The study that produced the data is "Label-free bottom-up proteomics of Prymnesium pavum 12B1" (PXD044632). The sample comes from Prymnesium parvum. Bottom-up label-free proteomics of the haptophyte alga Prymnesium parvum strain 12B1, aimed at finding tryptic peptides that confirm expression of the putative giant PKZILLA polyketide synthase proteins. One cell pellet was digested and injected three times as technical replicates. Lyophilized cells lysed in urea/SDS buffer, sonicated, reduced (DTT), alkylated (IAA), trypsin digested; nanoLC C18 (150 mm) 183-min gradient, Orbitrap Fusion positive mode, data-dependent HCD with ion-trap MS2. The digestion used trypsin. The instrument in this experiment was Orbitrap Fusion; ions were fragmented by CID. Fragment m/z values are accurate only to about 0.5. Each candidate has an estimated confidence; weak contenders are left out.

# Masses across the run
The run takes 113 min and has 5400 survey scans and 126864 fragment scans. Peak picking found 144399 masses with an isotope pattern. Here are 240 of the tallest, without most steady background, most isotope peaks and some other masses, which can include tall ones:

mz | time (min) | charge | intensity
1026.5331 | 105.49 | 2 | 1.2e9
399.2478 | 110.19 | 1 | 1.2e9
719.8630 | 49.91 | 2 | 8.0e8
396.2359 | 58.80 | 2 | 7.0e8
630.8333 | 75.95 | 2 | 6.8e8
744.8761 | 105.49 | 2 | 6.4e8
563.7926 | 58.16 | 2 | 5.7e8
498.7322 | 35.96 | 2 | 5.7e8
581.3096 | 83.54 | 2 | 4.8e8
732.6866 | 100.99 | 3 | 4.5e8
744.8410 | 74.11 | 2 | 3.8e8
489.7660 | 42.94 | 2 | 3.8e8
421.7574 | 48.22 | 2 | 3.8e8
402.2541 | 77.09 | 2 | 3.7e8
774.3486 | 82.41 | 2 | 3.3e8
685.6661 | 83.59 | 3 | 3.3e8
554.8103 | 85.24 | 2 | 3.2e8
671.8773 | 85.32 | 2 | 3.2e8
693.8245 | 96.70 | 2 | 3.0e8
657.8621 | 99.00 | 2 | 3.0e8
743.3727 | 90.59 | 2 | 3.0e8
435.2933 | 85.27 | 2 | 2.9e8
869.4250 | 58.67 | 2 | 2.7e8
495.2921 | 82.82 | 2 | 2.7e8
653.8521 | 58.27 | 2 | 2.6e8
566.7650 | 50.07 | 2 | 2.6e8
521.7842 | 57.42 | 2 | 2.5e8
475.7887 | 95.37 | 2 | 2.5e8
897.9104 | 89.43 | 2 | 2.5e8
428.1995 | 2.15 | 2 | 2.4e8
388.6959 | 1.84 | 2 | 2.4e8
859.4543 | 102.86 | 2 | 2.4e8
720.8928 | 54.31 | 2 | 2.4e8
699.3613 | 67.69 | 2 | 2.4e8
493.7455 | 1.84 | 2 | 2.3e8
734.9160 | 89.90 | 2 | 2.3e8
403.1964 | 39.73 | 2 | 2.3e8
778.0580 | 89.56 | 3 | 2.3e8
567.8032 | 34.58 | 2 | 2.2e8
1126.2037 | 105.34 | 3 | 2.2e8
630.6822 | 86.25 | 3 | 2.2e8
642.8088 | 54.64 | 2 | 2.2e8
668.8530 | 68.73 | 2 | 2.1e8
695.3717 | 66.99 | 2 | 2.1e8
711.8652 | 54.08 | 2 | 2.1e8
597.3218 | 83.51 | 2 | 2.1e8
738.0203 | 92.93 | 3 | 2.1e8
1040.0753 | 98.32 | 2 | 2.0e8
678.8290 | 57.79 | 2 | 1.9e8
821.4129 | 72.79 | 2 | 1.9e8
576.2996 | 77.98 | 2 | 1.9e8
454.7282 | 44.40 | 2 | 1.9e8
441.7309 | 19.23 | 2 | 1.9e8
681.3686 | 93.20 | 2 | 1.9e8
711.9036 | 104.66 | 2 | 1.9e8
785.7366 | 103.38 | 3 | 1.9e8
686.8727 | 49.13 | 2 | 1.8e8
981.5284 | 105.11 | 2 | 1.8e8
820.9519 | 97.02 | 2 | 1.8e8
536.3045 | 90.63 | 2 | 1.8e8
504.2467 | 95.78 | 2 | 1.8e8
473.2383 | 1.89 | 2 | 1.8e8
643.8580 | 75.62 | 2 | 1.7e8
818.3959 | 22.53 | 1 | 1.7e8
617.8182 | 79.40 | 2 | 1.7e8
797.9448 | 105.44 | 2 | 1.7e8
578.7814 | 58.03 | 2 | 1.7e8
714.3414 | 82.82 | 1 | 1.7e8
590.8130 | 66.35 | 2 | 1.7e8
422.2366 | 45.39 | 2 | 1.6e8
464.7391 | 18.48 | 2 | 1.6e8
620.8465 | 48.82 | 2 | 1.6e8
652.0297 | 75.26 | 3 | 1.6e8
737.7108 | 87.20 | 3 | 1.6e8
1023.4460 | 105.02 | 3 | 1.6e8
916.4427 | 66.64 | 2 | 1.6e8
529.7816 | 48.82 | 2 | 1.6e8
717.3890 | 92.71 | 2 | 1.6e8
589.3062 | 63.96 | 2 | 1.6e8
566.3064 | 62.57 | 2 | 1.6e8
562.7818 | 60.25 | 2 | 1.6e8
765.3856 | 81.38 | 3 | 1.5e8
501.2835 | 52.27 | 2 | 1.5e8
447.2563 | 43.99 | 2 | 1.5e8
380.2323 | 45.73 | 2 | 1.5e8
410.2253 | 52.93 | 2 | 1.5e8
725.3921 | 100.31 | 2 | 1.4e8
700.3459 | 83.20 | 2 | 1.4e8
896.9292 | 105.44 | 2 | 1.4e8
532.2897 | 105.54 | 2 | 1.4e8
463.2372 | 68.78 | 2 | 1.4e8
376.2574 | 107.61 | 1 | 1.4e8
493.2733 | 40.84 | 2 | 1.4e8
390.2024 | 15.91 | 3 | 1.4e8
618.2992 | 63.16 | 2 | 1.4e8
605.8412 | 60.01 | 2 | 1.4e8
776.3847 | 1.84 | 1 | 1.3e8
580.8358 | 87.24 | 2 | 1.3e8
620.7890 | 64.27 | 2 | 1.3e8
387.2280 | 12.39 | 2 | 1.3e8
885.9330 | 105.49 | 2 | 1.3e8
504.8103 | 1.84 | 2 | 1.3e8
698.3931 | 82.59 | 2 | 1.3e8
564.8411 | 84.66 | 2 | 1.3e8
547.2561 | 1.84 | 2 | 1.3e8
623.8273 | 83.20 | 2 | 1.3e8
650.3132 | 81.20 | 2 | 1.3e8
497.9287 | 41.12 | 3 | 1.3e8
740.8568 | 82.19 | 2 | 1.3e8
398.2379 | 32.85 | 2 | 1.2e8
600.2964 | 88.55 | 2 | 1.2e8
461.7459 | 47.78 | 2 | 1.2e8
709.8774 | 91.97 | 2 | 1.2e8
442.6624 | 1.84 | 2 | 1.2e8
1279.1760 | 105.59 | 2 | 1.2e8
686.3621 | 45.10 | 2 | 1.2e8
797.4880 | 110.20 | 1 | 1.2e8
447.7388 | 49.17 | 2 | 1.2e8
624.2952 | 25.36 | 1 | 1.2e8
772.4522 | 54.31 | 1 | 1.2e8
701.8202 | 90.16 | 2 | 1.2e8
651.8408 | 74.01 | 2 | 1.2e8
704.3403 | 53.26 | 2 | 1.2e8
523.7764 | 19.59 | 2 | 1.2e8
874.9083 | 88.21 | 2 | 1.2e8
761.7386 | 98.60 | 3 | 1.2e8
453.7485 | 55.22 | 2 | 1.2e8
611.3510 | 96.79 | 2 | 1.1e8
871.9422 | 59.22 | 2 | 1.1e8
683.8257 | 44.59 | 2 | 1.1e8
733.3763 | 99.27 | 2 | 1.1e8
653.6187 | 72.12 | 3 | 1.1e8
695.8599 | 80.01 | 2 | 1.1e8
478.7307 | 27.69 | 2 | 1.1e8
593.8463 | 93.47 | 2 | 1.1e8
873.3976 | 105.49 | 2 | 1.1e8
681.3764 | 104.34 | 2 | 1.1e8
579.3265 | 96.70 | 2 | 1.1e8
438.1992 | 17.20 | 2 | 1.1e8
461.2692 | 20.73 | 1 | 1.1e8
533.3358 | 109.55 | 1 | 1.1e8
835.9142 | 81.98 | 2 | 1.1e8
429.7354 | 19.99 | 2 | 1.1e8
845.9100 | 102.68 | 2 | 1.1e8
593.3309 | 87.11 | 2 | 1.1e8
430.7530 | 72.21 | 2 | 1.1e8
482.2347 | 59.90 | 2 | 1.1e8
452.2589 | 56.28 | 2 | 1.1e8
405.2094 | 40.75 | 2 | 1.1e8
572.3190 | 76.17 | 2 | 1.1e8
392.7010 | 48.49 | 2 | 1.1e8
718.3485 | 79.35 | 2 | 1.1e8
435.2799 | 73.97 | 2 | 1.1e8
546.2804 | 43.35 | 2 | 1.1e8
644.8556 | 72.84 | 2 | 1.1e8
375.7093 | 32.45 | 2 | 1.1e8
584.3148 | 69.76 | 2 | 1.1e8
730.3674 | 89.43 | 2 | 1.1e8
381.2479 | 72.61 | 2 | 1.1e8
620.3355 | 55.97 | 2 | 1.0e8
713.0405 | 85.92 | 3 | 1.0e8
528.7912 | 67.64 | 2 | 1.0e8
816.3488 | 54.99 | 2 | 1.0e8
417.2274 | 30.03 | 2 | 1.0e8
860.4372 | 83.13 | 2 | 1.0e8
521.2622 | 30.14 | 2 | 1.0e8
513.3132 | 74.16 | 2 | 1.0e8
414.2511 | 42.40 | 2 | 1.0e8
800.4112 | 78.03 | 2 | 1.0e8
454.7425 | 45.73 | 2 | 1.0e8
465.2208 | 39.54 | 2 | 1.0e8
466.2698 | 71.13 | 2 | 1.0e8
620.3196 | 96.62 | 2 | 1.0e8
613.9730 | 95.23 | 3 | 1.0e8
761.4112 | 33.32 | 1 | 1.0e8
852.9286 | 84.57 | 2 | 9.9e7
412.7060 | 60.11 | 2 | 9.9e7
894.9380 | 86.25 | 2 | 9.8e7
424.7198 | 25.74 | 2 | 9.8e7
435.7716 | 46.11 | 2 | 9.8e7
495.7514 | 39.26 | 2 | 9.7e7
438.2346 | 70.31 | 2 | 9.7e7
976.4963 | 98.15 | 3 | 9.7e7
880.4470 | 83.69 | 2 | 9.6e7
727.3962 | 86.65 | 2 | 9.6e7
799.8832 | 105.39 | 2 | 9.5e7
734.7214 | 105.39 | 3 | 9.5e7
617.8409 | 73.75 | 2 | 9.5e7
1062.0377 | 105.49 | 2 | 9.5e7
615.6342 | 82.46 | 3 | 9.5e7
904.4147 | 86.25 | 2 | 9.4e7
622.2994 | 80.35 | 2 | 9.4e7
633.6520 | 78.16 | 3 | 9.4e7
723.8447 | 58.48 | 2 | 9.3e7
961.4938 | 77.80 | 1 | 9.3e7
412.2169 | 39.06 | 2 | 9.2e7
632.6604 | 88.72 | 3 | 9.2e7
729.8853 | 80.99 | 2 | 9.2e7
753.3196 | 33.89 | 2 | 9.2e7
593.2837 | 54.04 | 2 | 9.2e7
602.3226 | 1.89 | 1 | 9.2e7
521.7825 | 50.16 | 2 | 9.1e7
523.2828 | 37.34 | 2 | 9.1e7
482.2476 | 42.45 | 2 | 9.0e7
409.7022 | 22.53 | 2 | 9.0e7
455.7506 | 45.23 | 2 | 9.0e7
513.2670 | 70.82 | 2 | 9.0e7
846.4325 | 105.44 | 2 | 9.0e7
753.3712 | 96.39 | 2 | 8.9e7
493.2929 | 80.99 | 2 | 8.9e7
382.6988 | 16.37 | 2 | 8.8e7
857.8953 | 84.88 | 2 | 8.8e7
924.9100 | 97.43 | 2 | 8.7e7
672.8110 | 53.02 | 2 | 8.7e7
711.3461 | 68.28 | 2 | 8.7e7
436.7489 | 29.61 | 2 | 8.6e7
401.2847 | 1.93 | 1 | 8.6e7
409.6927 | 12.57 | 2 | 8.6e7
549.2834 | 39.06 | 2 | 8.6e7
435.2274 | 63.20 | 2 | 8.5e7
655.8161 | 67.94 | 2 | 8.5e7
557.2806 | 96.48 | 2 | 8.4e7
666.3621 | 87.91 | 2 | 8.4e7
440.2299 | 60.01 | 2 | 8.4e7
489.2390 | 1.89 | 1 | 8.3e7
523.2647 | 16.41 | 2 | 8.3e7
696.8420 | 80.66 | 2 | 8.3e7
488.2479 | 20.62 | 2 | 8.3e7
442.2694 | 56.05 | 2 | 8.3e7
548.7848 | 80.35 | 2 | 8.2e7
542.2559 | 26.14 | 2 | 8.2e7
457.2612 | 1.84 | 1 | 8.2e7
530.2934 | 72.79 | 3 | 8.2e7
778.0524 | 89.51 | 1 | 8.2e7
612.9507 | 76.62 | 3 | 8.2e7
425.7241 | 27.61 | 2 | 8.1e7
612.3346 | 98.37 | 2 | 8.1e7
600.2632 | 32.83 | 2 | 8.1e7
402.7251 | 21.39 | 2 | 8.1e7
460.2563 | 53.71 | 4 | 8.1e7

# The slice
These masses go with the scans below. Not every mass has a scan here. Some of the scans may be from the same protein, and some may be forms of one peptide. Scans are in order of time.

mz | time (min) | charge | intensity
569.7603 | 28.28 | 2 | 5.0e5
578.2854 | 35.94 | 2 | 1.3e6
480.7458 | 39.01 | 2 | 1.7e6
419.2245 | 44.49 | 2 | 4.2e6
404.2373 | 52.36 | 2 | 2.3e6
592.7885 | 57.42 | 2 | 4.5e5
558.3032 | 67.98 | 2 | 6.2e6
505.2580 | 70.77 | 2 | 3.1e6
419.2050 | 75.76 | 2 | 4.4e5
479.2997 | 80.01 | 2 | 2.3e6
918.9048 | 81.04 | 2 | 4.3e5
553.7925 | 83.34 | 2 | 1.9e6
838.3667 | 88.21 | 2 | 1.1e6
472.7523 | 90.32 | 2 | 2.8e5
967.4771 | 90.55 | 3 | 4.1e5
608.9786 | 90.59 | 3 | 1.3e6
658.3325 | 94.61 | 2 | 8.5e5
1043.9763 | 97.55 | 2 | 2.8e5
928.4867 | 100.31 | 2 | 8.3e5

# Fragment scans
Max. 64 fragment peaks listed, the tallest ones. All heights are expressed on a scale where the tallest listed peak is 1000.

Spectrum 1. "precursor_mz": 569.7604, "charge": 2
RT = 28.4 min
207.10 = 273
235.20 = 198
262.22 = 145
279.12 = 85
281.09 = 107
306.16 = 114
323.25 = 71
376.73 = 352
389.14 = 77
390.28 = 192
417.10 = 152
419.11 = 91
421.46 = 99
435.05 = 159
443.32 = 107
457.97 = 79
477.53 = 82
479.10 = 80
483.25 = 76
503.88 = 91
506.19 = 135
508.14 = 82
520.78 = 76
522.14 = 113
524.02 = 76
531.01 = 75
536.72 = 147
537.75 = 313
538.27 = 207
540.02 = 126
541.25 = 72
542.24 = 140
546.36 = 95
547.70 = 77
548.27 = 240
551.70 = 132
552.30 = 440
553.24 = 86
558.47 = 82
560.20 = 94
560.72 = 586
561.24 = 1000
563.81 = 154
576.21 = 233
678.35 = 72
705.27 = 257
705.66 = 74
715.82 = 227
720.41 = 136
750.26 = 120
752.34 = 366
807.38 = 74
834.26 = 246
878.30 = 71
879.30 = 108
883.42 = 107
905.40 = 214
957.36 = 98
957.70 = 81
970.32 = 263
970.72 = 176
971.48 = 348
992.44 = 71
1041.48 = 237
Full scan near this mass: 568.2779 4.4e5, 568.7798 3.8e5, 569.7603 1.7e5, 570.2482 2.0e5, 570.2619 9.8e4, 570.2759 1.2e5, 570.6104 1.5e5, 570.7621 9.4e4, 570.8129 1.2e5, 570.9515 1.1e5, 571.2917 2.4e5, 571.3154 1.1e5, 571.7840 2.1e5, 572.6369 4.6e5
Peptide: PASYC[Carbamidomethyl]VENAK
Estimated probability: 99%
From: PARP-type domain-containing protein (AB1Y20_004705, A0AB34J001)
Fragment matches: 561.24 precursor-H2O^2, 1041.48 y9, 970.72 y8, 720.41 y6, 883.42 y7, 443.32 y4-H2O, 807.38 b7, 678.35 b6, 992.44 b9

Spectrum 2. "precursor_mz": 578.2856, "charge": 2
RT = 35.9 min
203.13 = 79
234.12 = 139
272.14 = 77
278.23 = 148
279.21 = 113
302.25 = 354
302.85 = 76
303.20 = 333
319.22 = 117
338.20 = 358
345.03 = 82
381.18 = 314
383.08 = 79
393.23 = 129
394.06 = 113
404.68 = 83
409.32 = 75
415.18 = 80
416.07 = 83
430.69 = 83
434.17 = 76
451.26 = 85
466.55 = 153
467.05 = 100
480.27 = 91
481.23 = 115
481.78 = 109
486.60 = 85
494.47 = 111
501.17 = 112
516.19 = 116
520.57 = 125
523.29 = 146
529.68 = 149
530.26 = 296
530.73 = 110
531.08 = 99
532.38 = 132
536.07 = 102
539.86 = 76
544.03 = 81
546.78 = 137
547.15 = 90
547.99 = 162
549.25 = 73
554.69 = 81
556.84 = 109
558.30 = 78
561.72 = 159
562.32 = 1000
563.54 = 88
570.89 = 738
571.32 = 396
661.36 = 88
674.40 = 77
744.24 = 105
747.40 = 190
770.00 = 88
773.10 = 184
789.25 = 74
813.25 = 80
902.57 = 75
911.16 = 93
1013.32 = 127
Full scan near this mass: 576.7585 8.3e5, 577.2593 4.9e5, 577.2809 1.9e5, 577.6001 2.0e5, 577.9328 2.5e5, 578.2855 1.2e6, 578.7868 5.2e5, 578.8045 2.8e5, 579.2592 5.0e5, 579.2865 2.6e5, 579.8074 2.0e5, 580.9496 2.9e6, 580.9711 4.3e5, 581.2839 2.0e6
Peptide: unknown

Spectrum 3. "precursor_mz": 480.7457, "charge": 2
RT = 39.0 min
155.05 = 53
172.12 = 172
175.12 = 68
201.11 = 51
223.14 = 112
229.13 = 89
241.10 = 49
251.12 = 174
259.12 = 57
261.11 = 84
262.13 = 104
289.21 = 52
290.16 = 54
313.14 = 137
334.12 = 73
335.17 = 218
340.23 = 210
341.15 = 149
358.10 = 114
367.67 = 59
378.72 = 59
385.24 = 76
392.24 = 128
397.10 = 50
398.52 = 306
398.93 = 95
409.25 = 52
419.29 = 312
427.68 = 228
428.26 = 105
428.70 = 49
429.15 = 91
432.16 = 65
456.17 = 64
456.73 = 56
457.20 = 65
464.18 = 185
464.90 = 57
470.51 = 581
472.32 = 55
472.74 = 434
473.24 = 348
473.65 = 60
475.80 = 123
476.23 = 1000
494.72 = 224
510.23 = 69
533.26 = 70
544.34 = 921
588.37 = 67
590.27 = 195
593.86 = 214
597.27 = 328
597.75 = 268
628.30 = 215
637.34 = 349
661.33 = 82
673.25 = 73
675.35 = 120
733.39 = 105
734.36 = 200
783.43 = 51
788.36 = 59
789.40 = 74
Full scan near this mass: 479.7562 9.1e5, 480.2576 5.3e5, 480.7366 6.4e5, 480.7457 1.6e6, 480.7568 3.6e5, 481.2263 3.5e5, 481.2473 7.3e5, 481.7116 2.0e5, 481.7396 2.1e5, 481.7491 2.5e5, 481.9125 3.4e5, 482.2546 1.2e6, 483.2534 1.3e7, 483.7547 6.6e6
Peptide: no peptide assigned

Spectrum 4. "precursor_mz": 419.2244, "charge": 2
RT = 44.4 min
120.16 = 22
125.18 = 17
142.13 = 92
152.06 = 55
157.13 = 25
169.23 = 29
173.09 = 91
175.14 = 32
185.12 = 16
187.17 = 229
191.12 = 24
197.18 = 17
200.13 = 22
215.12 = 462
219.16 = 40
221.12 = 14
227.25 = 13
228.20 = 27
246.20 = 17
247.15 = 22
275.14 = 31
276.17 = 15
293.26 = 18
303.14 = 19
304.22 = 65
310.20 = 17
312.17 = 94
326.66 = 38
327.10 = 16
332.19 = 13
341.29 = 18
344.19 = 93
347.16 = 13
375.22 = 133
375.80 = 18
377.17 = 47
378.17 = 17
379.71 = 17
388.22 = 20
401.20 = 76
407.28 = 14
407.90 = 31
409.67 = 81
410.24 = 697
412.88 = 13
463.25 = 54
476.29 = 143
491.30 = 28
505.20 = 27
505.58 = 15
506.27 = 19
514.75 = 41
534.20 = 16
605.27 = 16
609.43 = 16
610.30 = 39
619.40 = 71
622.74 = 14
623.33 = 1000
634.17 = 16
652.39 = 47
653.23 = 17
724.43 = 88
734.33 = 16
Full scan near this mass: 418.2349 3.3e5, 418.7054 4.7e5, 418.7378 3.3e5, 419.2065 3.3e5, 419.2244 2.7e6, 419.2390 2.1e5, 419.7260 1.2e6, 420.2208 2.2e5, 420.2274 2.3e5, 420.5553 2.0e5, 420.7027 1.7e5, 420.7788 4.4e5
Peptide: LTFTAER
Estimated probability: 99%
From: Rubredoxin-like domain-containing protein (AB1Y20_018277, A0AB34JP58)
Fragment matches: 623.33 y5, 410.24 precursor-H2O^2, 215.12 b2, 187.17 a2, 476.29 y4, 375.22 y3, 312.17 y5^2, 344.19 b3-H2O, 724.43 y6, 304.22 y2, 463.25 b4, 175.14 y1, 157.13 y1-H2O, 120.16 imm F

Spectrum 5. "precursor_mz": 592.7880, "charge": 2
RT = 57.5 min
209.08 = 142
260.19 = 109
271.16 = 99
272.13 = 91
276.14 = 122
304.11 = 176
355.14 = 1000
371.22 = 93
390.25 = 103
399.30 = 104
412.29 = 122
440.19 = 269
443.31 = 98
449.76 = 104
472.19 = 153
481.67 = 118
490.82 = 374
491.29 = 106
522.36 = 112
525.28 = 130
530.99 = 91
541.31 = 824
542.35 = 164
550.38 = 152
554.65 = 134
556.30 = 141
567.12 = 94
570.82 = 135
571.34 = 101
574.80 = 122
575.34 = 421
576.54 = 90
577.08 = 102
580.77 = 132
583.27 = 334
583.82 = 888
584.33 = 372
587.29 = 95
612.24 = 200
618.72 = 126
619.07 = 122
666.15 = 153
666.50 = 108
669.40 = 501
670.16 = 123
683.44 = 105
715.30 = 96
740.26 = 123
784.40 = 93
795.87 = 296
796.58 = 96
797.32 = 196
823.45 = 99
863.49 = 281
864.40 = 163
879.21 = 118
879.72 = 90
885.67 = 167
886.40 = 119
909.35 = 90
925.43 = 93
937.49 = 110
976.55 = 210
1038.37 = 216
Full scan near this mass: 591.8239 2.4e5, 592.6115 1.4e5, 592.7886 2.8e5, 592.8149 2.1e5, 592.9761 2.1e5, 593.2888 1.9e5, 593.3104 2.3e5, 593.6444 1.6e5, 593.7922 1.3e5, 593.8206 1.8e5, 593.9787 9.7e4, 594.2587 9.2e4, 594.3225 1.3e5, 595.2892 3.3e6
Peptide: no reliable match

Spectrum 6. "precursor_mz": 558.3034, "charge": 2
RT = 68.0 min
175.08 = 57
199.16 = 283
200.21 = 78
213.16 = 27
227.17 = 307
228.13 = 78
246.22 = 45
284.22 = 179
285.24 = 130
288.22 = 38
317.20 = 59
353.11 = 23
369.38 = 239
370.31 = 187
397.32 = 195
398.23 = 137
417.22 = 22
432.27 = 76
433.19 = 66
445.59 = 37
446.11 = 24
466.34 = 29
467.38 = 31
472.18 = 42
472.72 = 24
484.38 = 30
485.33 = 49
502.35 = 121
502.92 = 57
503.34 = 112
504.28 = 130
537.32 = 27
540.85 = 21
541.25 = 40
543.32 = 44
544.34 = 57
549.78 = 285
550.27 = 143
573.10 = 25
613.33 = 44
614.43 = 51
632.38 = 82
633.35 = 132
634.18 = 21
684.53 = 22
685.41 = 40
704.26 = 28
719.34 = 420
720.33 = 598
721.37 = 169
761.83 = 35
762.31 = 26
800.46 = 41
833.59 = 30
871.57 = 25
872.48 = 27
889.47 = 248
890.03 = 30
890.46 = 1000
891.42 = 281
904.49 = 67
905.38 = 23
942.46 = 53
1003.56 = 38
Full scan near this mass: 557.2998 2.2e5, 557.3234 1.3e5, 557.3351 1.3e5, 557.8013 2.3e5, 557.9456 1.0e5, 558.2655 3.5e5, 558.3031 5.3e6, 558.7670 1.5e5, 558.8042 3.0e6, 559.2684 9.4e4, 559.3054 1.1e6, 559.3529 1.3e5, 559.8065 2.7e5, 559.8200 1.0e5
Peptide: ILGLSEADAAR
Estimated probability: 99%
From: Rubredoxin-like domain-containing protein (AB1Y20_018277, A0AB34JP58)
Fragment matches: 719.34 y7, 227.17 b2, 199.16 a2, 889.47 y9, 369.38 a4, 397.32 b4, 284.22 b3, 632.38 y6, 432.27 y4, 317.20 y3, 175.08 y1, 485.33 y5-H2O, 246.22 y2, 613.33 b6, 484.38 b5, 466.34 b5-H2O, 872.48 y9-NH3, 684.53 b7

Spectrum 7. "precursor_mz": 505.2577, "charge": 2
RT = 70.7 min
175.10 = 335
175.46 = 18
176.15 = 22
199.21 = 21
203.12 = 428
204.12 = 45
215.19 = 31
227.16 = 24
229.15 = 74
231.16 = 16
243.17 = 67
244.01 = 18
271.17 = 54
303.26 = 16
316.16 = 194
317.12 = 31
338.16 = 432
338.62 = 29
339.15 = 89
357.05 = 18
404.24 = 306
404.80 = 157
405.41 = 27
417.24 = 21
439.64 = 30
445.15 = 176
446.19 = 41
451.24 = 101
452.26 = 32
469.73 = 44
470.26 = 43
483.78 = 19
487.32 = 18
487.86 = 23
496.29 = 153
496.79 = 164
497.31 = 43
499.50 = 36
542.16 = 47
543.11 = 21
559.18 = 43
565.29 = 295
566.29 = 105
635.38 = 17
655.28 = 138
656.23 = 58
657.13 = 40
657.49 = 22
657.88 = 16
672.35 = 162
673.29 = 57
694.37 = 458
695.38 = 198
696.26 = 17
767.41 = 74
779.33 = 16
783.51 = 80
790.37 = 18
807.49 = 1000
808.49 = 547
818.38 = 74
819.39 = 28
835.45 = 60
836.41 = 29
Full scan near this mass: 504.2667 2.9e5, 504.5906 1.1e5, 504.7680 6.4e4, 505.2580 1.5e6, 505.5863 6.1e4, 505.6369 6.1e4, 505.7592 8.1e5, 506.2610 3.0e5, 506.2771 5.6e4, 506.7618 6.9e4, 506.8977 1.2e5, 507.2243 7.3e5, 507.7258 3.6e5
Peptide: AMLENLYR
Estimated probability: 99%
From: Rubredoxin-like domain-containing protein (AB1Y20_018277, A0AB34JP58)
Fragment matches: 807.49 y6, 808.49 y6 iso1, 694.37 y5, 338.16 y2, 203.12 b2, 175.10 y1 or a2, 404.24 y6^2, 565.29 y4, 695.38 y5 iso1, 316.16 b3, 445.15 b4, 672.35 b6, 496.29 precursor-H2O^2, 655.28 b6-NH3, 566.29 y4 iso1, 451.24 y3, 818.38 b7-NH3, 835.45 b7, 656.23 b6-NH3 iso1, 673.29 b6 iso1, 542.16 b5-NH3, 469.73 y7^2, 559.18 b5, 446.19 b4 iso1, 452.26 y3 iso1, 836.41 b7 iso1, 819.39 b7-NH3 iso1, 543.11 b5-NH3 iso1, 417.24 a4

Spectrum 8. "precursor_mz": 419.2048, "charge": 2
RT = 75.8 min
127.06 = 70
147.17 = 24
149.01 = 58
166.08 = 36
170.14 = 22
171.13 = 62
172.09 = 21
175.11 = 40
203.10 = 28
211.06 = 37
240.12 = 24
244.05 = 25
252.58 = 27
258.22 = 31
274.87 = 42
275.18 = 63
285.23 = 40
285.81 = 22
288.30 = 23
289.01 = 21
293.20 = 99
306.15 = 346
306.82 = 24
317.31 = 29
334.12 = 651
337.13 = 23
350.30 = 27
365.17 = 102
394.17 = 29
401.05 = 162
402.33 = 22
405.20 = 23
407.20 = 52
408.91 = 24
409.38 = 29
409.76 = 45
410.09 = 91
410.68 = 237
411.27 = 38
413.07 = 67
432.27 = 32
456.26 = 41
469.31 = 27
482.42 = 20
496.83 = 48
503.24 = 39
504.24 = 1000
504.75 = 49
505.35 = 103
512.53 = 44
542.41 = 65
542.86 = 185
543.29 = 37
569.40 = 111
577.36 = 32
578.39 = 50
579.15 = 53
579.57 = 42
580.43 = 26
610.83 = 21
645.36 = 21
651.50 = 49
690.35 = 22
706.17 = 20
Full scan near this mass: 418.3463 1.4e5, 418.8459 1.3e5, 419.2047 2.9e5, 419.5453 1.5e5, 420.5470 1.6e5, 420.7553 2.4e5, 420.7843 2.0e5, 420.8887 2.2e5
Peptide: no reliable match

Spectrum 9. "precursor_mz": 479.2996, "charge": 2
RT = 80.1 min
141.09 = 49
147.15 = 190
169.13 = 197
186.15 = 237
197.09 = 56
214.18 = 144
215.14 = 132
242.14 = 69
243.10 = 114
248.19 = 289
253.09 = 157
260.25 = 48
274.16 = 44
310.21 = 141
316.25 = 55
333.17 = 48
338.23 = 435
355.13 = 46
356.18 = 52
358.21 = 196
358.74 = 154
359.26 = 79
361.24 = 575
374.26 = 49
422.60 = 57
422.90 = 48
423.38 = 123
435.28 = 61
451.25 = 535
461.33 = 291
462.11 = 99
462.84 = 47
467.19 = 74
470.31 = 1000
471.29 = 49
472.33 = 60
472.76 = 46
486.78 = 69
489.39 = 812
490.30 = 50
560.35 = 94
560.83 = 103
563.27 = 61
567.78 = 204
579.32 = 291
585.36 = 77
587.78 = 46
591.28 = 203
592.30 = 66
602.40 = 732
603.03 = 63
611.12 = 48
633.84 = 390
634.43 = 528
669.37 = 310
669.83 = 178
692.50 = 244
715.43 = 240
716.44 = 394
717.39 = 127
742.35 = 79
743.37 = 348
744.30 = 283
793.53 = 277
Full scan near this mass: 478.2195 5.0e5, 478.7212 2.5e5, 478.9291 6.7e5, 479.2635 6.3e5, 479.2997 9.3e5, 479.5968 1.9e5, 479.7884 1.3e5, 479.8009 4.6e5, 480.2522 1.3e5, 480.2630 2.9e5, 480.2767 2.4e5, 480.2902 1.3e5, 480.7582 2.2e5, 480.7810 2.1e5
Peptide: ELILQLTK
Estimated probability: 99%
From: Non-specific serine/threonine protein kinase (AB1Y20_017446, A0AB34JP50)
Fragment matches: 470.31 precursor-H2O^2, 489.39 y4, 602.40 y5, 361.24 y3, 338.23 b3-H2O, 579.32 b5-H2O, 248.19 y2, 793.53 b7-H2O, 692.50 b6-H2O, 715.43 y6, 358.21 y6^2, 147.15 y1, 243.10 b2, 585.36 y5-NH3, 472.33 y4-NH3, 356.18 b3, 490.30 y4 iso1

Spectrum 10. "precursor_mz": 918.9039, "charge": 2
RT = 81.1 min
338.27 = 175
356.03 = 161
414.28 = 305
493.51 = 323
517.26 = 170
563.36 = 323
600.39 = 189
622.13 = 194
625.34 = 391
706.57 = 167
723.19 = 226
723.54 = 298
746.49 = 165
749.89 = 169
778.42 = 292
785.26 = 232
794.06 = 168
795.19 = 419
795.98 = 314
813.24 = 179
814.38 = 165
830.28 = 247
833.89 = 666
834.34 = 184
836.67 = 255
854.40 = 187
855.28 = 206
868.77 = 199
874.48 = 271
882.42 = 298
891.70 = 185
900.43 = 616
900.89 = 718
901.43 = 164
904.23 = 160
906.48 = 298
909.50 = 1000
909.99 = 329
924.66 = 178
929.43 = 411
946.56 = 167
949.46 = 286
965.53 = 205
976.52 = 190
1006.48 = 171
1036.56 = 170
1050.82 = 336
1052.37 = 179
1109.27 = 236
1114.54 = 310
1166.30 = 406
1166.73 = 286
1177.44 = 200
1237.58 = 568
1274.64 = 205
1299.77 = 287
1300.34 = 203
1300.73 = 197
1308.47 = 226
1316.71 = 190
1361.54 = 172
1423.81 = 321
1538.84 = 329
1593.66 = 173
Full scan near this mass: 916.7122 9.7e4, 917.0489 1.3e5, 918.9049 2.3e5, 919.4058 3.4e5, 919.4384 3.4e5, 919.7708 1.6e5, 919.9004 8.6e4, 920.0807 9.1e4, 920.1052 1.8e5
Peptide: AAGVDDAAGC[Carbamidomethyl]LLC[Carbamidomethyl]DDSVK
Estimated probability: 99%
From: Pyrimidine 5-nucleotidase (AB1Y20_003169, A0AB34JA07)
Fragment matches: 909.50 precursor-H2O^2, 1237.58 y11, 1166.30 y10, 1538.84 y14, 563.36 y5, 1423.81 y13, 1114.54 b12, 414.28 b5, 723.54 y6, 949.46 y8, 836.67 y7, 1308.47 y12, 1274.64 b13, 600.39 b7

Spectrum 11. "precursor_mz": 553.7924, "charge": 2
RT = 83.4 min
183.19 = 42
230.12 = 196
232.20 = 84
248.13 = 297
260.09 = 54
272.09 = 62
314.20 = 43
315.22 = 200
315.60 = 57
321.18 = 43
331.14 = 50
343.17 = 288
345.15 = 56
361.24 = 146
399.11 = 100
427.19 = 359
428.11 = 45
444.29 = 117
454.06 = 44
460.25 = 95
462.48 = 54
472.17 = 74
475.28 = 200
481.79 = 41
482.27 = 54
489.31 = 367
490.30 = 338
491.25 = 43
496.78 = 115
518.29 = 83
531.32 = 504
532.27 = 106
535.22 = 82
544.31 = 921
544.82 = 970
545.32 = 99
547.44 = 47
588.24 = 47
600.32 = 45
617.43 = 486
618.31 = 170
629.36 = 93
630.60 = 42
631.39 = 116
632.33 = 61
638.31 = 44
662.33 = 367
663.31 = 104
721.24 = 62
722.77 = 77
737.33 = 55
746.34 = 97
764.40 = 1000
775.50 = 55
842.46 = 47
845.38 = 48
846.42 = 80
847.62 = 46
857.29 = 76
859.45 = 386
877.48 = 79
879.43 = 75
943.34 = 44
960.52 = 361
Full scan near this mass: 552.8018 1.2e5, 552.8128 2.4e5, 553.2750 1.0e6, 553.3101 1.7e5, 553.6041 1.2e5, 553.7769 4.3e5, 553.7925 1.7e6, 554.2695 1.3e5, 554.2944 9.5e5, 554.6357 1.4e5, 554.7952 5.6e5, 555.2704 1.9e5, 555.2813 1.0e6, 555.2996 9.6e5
Peptide: GGDLFQQLTK
Estimated probability: 99%
From: Non-specific serine/threonine protein kinase (AB1Y20_017446, A0AB34JP50)
Fragment matches: 764.40 y6, 544.82 precursor-H2O^2, 617.43 y5, 859.45 b8, 489.31 y4, 960.52 b9, 248.13 y2, 343.17 b4, 315.22 a4, 230.12 b3, 618.31 b6, 361.24 y3, 496.78 y8^2, 746.34 b7, 877.48 y7, 842.46 b8-NH3

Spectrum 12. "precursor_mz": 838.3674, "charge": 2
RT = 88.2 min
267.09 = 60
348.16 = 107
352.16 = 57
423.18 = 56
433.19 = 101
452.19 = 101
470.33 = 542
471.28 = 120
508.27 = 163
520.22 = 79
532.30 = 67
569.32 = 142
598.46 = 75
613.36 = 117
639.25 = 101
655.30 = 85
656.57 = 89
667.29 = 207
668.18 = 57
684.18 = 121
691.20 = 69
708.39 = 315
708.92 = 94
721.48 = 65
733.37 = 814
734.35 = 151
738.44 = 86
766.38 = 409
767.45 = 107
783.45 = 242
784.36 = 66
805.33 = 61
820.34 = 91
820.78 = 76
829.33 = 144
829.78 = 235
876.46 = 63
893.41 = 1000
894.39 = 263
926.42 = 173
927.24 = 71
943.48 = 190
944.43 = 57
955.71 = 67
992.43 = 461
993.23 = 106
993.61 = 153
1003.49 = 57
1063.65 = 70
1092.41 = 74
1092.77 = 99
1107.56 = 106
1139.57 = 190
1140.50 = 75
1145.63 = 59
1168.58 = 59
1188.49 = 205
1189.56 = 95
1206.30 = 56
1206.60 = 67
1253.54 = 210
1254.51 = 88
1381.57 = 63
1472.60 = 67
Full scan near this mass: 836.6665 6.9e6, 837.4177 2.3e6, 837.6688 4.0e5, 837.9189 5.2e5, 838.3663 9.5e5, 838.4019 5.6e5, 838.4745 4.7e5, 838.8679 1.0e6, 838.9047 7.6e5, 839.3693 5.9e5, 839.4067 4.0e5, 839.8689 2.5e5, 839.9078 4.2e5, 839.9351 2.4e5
Peptide: FFGANFVC[Carbamidomethyl]PQC[Carbamidomethyl]GSGK
Estimated probability: 99%
From: Rubredoxin-like domain-containing protein (AB1Y20_018277, A0AB34JP58)
Fragment matches: 893.41 y8, 733.37 y7, 992.43 y9, 766.38 b7-NH3, 894.39 y8 iso1, 783.45 b7, 1253.54 y11, 667.29 b6-NH3, 1139.57 y10, 943.48 b8, 926.42 b8-NH3, 508.27 y5, 734.35 y7 iso1, 829.33 precursor-H2O^2, 767.45 b7-NH3 iso1, 348.16 y4, 1254.51 y11 iso1, 520.22 b5-NH3, 1140.50 y10 iso1, 927.24 b8-NH3 iso1, 1472.60 b13, 784.36 b7 iso1, 1381.57 y13, 876.46 y8-NH3, 267.09 a2, 1168.58 b10, 944.43 b8 iso1, 352.16 b3, 668.18 b6-NH3 iso1, 423.18 b4

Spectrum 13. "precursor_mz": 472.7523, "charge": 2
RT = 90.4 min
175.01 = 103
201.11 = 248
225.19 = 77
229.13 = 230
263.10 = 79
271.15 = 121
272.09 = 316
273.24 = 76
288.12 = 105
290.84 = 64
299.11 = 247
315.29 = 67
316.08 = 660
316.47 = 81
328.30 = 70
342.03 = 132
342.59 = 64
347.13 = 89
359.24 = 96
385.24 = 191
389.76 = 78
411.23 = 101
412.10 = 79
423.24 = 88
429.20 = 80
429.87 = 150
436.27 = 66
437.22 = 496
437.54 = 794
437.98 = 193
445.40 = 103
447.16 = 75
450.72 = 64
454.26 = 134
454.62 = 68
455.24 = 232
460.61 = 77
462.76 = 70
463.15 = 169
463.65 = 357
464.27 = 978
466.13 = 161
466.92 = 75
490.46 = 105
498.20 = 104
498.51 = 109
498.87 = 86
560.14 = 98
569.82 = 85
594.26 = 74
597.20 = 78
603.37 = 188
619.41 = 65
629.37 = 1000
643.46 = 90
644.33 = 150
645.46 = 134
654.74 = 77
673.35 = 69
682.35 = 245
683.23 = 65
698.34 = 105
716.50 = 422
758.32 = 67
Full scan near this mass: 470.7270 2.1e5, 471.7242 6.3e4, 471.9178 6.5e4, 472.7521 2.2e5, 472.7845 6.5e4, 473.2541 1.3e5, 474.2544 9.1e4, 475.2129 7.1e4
Peptide: WEMLLPR
Estimated probability: 98%
From: Phytanoyl-CoA dioxygenase (AB1Y20_010793, A0AB34IQB7)
Fragment matches: 629.37 y5, 316.08 b2, 463.65 precursor-H2O^2, 272.09 y2, 385.24 y3, 288.12 a2, 498.20 y4, 175.01 y1, 560.14 b4, 429.20 b3-H2O, 447.16 b3, 673.35 b5, 315.29 y5^2, 758.32 y6

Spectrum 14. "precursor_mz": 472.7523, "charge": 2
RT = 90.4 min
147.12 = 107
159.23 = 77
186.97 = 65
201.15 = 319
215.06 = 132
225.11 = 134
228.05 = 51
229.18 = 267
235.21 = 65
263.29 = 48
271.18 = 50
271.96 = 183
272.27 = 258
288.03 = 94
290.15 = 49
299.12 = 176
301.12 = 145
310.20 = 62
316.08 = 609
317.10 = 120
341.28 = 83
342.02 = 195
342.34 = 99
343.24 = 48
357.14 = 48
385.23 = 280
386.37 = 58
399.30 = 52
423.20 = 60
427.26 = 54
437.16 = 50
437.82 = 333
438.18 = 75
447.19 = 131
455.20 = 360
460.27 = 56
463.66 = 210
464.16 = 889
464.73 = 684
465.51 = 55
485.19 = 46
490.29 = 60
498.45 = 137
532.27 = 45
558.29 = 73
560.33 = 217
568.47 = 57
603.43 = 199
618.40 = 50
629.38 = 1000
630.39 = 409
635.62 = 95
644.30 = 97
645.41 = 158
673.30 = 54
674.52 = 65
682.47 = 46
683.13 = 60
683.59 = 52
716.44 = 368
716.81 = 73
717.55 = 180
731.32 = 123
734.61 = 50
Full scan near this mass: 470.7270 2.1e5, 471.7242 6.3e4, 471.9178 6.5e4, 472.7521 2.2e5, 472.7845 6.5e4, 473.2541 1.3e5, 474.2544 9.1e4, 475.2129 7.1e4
Same precursor as scan 13 and at about the same time. The peaks in common include that scan's b2, b3, b4, b5, y2, y3, y4 and y5.
Peptide: WEMLLPR
Estimated probability: 98%
From: Phytanoyl-CoA dioxygenase (AB1Y20_010793, A0AB34IQB7)
Fragment matches: 629.38 y5, 464.16 precursor-H2O^2, 464.73 precursor-NH3^2, 316.08 b2, 630.39 y5 iso1, 385.23 y3, 272.27 y2, 560.33 b4, 498.45 y4, 447.19 b3, 288.03 a2, 386.37 y3 iso1, 673.30 b5, 532.27 a4

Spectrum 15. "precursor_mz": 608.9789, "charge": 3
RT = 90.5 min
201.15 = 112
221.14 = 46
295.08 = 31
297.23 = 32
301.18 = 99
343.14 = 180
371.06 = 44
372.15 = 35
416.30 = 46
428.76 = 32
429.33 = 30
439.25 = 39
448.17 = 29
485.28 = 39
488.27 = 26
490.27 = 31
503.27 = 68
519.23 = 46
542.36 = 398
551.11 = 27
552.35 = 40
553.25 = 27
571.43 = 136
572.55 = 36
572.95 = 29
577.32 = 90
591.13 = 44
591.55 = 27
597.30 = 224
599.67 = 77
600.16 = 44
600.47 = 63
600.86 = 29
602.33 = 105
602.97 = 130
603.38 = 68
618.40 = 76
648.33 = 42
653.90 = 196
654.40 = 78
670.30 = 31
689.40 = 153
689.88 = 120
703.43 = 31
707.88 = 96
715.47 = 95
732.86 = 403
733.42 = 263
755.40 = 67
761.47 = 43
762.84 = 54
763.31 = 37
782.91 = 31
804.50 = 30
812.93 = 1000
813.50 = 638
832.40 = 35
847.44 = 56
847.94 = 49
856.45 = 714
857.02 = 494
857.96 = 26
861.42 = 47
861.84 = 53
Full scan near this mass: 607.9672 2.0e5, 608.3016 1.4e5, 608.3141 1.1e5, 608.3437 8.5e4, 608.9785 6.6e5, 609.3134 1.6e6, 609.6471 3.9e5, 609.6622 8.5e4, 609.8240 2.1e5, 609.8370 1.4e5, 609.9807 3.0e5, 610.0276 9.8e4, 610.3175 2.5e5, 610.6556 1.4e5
Peptide: ISC[Carbamidomethyl]SAALEHPWLALEK
Estimated probability: 99%
From: Non-specific serine/threonine protein kinase (AB1Y20_017446, A0AB34JP50)
Fragment matches: 812.93 y14^2, 856.45 y7, 732.86 y13^2, 542.36 y14^3, 653.90 y11^2, 343.14 b3-H2O, 689.40 y12^2, 571.43 y15^3, 602.97 precursor-H2O^3, 201.15 b2, 519.23 b5, 832.40 b8, 703.43 b7, 448.17 b4

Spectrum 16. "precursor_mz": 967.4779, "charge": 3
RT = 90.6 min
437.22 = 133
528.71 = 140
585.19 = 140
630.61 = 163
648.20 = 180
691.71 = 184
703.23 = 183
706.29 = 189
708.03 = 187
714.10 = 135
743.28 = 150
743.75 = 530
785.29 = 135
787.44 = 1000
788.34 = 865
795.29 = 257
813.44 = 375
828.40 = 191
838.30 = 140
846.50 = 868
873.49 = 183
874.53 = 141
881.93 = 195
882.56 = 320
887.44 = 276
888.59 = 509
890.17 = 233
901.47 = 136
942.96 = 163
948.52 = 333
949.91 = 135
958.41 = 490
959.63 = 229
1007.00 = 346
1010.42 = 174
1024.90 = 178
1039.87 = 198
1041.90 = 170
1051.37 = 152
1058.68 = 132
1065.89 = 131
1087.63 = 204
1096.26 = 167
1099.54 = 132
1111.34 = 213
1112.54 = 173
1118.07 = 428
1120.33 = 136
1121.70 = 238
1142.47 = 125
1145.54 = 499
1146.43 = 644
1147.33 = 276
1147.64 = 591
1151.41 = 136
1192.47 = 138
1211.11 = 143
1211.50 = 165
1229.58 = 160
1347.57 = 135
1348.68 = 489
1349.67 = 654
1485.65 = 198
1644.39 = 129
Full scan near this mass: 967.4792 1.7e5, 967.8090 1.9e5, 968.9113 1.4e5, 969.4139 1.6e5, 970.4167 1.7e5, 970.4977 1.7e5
Peptide: GASYTWSQQEAPGAHALSVAPGYVTVPR
Estimated probability: 90%
From: Uncharacterized protein (AB1Y20_005094, A0AB34J5A3)
Fragment matches: 846.50 y17^2, 888.59 y8, 1145.54 y11, 1118.07 y22^2, 1007.00 b20^2, 948.52 y27^3, 881.93 y18^2, 1010.42 y20^2, 1211.50 y23^2, 1192.47 b11-NH3, 1058.68 y10

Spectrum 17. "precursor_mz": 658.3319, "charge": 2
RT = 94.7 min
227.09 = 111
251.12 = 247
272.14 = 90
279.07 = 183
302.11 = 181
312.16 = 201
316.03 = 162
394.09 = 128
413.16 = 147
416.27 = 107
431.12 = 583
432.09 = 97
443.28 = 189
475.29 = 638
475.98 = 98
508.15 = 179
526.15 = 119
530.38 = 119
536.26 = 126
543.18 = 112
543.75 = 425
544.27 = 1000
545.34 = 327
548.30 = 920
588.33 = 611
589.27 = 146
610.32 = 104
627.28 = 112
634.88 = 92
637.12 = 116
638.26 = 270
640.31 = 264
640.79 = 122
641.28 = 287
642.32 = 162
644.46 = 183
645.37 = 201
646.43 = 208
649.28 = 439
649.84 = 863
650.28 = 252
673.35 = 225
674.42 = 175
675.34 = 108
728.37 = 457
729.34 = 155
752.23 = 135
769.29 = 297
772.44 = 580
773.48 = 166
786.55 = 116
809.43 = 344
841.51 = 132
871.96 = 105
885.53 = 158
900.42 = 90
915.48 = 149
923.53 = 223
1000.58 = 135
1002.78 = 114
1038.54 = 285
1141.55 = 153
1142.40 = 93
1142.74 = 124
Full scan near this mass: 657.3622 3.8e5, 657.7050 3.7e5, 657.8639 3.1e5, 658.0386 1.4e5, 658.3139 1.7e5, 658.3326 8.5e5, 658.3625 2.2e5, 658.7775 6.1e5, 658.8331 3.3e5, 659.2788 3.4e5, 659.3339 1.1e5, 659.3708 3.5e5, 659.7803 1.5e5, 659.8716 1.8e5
Peptide: [Acetyl]-SDADLLALYHR
Estimated probability: 99%
From: Uncharacterized protein (AB1Y20_023440, A0AB34JH11)
Fragment matches: 544.27 b5, 475.29 y3, 588.33 y4, 431.12 b4, 772.44 y6, 728.37 b7, 649.28 precursor-H2O^2, 545.34 b5 iso1, 312.16 y2, 443.28 y7^2, 773.48 y6 iso1, 316.03 b3, 885.53 y7, 729.34 b7 iso1, 1141.55 b10, 413.16 b4-H2O, 589.27 y4 iso1, 1000.58 y8, 841.51 b8, 536.26 y9^2, 526.15 b5-H2O, 227.09 b2-H2O, 432.09 b4 iso1, 1142.40 b10 iso1

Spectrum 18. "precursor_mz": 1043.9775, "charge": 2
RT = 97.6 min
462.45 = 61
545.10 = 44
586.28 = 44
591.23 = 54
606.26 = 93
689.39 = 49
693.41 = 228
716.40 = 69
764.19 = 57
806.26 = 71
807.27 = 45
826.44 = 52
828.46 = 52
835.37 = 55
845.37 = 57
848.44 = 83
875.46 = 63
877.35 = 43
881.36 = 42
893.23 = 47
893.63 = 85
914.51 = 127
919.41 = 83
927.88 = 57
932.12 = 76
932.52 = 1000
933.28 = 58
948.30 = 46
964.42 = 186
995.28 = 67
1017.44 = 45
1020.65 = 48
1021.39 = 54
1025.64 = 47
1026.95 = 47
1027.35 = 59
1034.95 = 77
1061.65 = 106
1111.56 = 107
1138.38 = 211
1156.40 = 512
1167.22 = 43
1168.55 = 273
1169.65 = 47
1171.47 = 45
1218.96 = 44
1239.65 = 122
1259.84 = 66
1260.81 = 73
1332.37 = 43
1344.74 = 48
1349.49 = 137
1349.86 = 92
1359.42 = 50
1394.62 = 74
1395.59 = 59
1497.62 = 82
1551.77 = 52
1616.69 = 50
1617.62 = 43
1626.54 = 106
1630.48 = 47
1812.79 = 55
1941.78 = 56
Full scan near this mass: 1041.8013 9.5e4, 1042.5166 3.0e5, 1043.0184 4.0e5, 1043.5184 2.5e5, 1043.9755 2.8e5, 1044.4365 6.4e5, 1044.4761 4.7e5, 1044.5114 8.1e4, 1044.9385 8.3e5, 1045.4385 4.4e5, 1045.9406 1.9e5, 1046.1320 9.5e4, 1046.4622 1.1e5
Peptide: GVSQVDDFAGFASLSSEDQK
Estimated probability: 99%
From: PARP-type domain-containing protein (AB1Y20_004705, A0AB34J001)
Fragment matches: 1168.55 y11, 693.41 y6, 964.42 y9, 1239.65 y12, 1111.56 y10, 606.26 y5, 848.44 b8, 919.41 b9, 1034.95 precursor-H2O^2, 1394.62 b14, 806.26 y7, 875.46 y8-H2O, 1395.59 b14 iso1, 1812.79 b18, 1551.77 b16-NH3, 1616.69 y15, 1169.65 y11 iso1, 807.27 y7 iso1, 586.28 b6, 1617.62 y15 iso1

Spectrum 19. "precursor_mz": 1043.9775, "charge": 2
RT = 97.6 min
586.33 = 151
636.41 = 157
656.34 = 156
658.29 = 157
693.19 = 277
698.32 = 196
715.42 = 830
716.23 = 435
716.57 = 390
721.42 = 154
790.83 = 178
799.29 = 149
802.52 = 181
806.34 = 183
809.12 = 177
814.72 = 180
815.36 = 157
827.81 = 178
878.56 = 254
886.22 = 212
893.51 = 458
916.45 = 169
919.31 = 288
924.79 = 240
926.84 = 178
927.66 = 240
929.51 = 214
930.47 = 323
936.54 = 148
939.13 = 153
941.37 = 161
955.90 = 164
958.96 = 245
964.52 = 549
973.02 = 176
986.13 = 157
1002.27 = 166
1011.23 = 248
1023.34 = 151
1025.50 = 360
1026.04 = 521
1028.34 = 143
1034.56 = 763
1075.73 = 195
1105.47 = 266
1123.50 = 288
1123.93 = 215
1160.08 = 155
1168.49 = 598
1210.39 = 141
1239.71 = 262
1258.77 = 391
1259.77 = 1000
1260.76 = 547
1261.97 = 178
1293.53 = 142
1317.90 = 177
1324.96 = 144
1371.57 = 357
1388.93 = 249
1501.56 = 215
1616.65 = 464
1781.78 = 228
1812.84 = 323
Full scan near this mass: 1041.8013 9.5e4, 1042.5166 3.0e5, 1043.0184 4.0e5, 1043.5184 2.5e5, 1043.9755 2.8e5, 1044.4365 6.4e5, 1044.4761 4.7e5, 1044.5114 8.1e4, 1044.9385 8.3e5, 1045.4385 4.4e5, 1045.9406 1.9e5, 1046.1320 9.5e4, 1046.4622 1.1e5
Same precursor as scan 18 and at about the same time. Recurring here: that scan's b9, b18, y6, y7, y9, y11, y12 and y15.
Peptide: GVSQVDDFAGFASLSSEDQK
Estimated probability: 90%
From: PARP-type domain-containing protein (AB1Y20_004705, A0AB34J001)
Fragment matches: 1034.56 precursor-H2O^2, 1168.49 y11, 964.52 y9, 1616.65 y15, 893.51 y8, 1812.84 b18, 1123.50 b11, 919.31 b9, 693.19 y6, 1105.47 b11-H2O, 1239.71 y12, 1501.56 y14, 806.34 y7, 809.12 y15^2, 586.33 b6

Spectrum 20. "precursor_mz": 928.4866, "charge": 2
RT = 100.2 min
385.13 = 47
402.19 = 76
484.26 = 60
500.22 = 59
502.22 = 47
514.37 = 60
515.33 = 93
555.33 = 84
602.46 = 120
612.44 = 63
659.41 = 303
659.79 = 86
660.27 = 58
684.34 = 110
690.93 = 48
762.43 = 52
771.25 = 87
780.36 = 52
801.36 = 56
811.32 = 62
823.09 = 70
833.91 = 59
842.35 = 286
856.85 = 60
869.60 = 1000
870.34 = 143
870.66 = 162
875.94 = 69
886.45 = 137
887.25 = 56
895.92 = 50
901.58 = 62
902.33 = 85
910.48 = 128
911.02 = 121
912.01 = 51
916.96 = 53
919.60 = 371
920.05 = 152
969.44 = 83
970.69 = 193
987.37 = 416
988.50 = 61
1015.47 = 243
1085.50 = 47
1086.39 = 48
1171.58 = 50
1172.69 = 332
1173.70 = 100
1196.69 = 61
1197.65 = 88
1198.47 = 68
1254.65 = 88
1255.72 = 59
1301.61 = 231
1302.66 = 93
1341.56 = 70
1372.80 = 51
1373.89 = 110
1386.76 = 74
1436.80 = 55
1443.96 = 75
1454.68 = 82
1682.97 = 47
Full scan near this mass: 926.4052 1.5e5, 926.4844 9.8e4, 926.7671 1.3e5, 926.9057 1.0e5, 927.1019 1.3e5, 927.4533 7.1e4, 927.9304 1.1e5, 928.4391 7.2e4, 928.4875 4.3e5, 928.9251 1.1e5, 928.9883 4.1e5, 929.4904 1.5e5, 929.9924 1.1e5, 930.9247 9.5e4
Peptide: LLADAAESDTPLGSLNLR
Estimated probability: 99%
From: Uncharacterized protein (AB1Y20_023440, A0AB34JH11)
Fragment matches: 869.60 y8, 987.37 b10, 919.60 precursor-H2O^2, 1172.69 y11, 659.41 y6, 1301.61 y12, 970.69 y9, 886.45 b9, 602.46 y5, 684.34 b7, 1173.70 y11 iso1, 515.33 y4, 1302.66 y12 iso1, 1254.65 b13, 1197.65 b12, 555.33 b6, 969.44 b10-H2O, 1454.68 b15, 402.19 y3, 1341.56 b14, 1198.47 b12 iso1, 988.50 b10 iso1, 484.26 b5, 1255.72 b13 iso1, 1436.80 b15-H2O, 1372.80 y13, 1085.50 y10

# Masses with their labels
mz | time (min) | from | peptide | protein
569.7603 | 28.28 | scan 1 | PASYC[Carbamidomethyl]VENAK | PARP-type domain-containing protein (A0AB34J001)
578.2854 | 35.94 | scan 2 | unknown | -
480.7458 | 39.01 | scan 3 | unknown | -
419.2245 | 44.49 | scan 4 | LTFTAER | Rubredoxin-like domain-containing protein (A0AB34JP58)
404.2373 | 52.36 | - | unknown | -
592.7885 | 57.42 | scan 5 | unknown | -
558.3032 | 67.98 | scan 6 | ILGLSEADAAR | Rubredoxin-like domain-containing protein (A0AB34JP58)
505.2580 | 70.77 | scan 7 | AMLENLYR | Rubredoxin-like domain-containing protein (A0AB34JP58)
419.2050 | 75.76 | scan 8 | unknown | -
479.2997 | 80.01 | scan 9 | ELILQLTK | Non-specific serine/threonine protein kinase (A0AB34JP50)
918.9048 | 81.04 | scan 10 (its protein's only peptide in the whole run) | AAGVDDAAGC[Carbamidomethyl]LLC[Carbamidomethyl]DDSVK | Pyrimidine 5-nucleotidase (A0AB34JA07) (rests on one peptide)
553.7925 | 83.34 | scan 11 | GGDLFQQLTK | Non-specific serine/threonine protein kinase (A0AB34JP50)
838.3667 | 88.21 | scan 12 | FFGANFVC[Carbamidomethyl]PQC[Carbamidomethyl]GSGK | Rubredoxin-like domain-containing protein (A0AB34JP58)
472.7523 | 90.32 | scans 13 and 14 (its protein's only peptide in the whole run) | WEMLLPR | Phytanoyl-CoA dioxygenase (A0AB34IQB7) (rests on one peptide)
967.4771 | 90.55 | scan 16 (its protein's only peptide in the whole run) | GASYTWSQQEAPGAHALSVAPGYVTVPR | Uncharacterized protein (A0AB34J5A3) (rests on one peptide)
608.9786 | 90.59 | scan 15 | ISC[Carbamidomethyl]SAALEHPWLALEK | Non-specific serine/threonine protein kinase (A0AB34JP50)
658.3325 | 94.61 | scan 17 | [Acetyl]-SDADLLALYHR | Uncharacterized protein (A0AB34JH11)
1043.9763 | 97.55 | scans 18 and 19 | GVSQVDDFAGFASLSSEDQK | PARP-type domain-containing protein (A0AB34J001)
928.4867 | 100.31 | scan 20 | LLADAAESDTPLGSLNLR | Uncharacterized protein (A0AB34JH11)

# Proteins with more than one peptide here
- Scans 1, 18 and 19: 2 peptides of PARP-type domain-containing protein (AB1Y20_004705, A0AB34J001). These scans cover residues 2-11 and 57-76 of its 244 residues.
- Scans 4, 6, 7 and 12: 4 peptides of Rubredoxin-like domain-containing protein (AB1Y20_018277, A0AB34JP58). These scans cover residues 219-225, 254-261, 278-288 and 382-396 of its 409 residues.
- Scans 9, 11 and 15: 3 peptides of Non-specific serine/threonine protein kinase (AB1Y20_017446, A0AB34JP50). These scans cover residues 225-234, 416-423 and 430-445 of its 512 residues.
- Scans 17 and 20: 2 peptides of Uncharacterized protein (AB1Y20_023440, A0AB34JH11). These scans cover residues 2-12 and 28-45 of its 837 residues.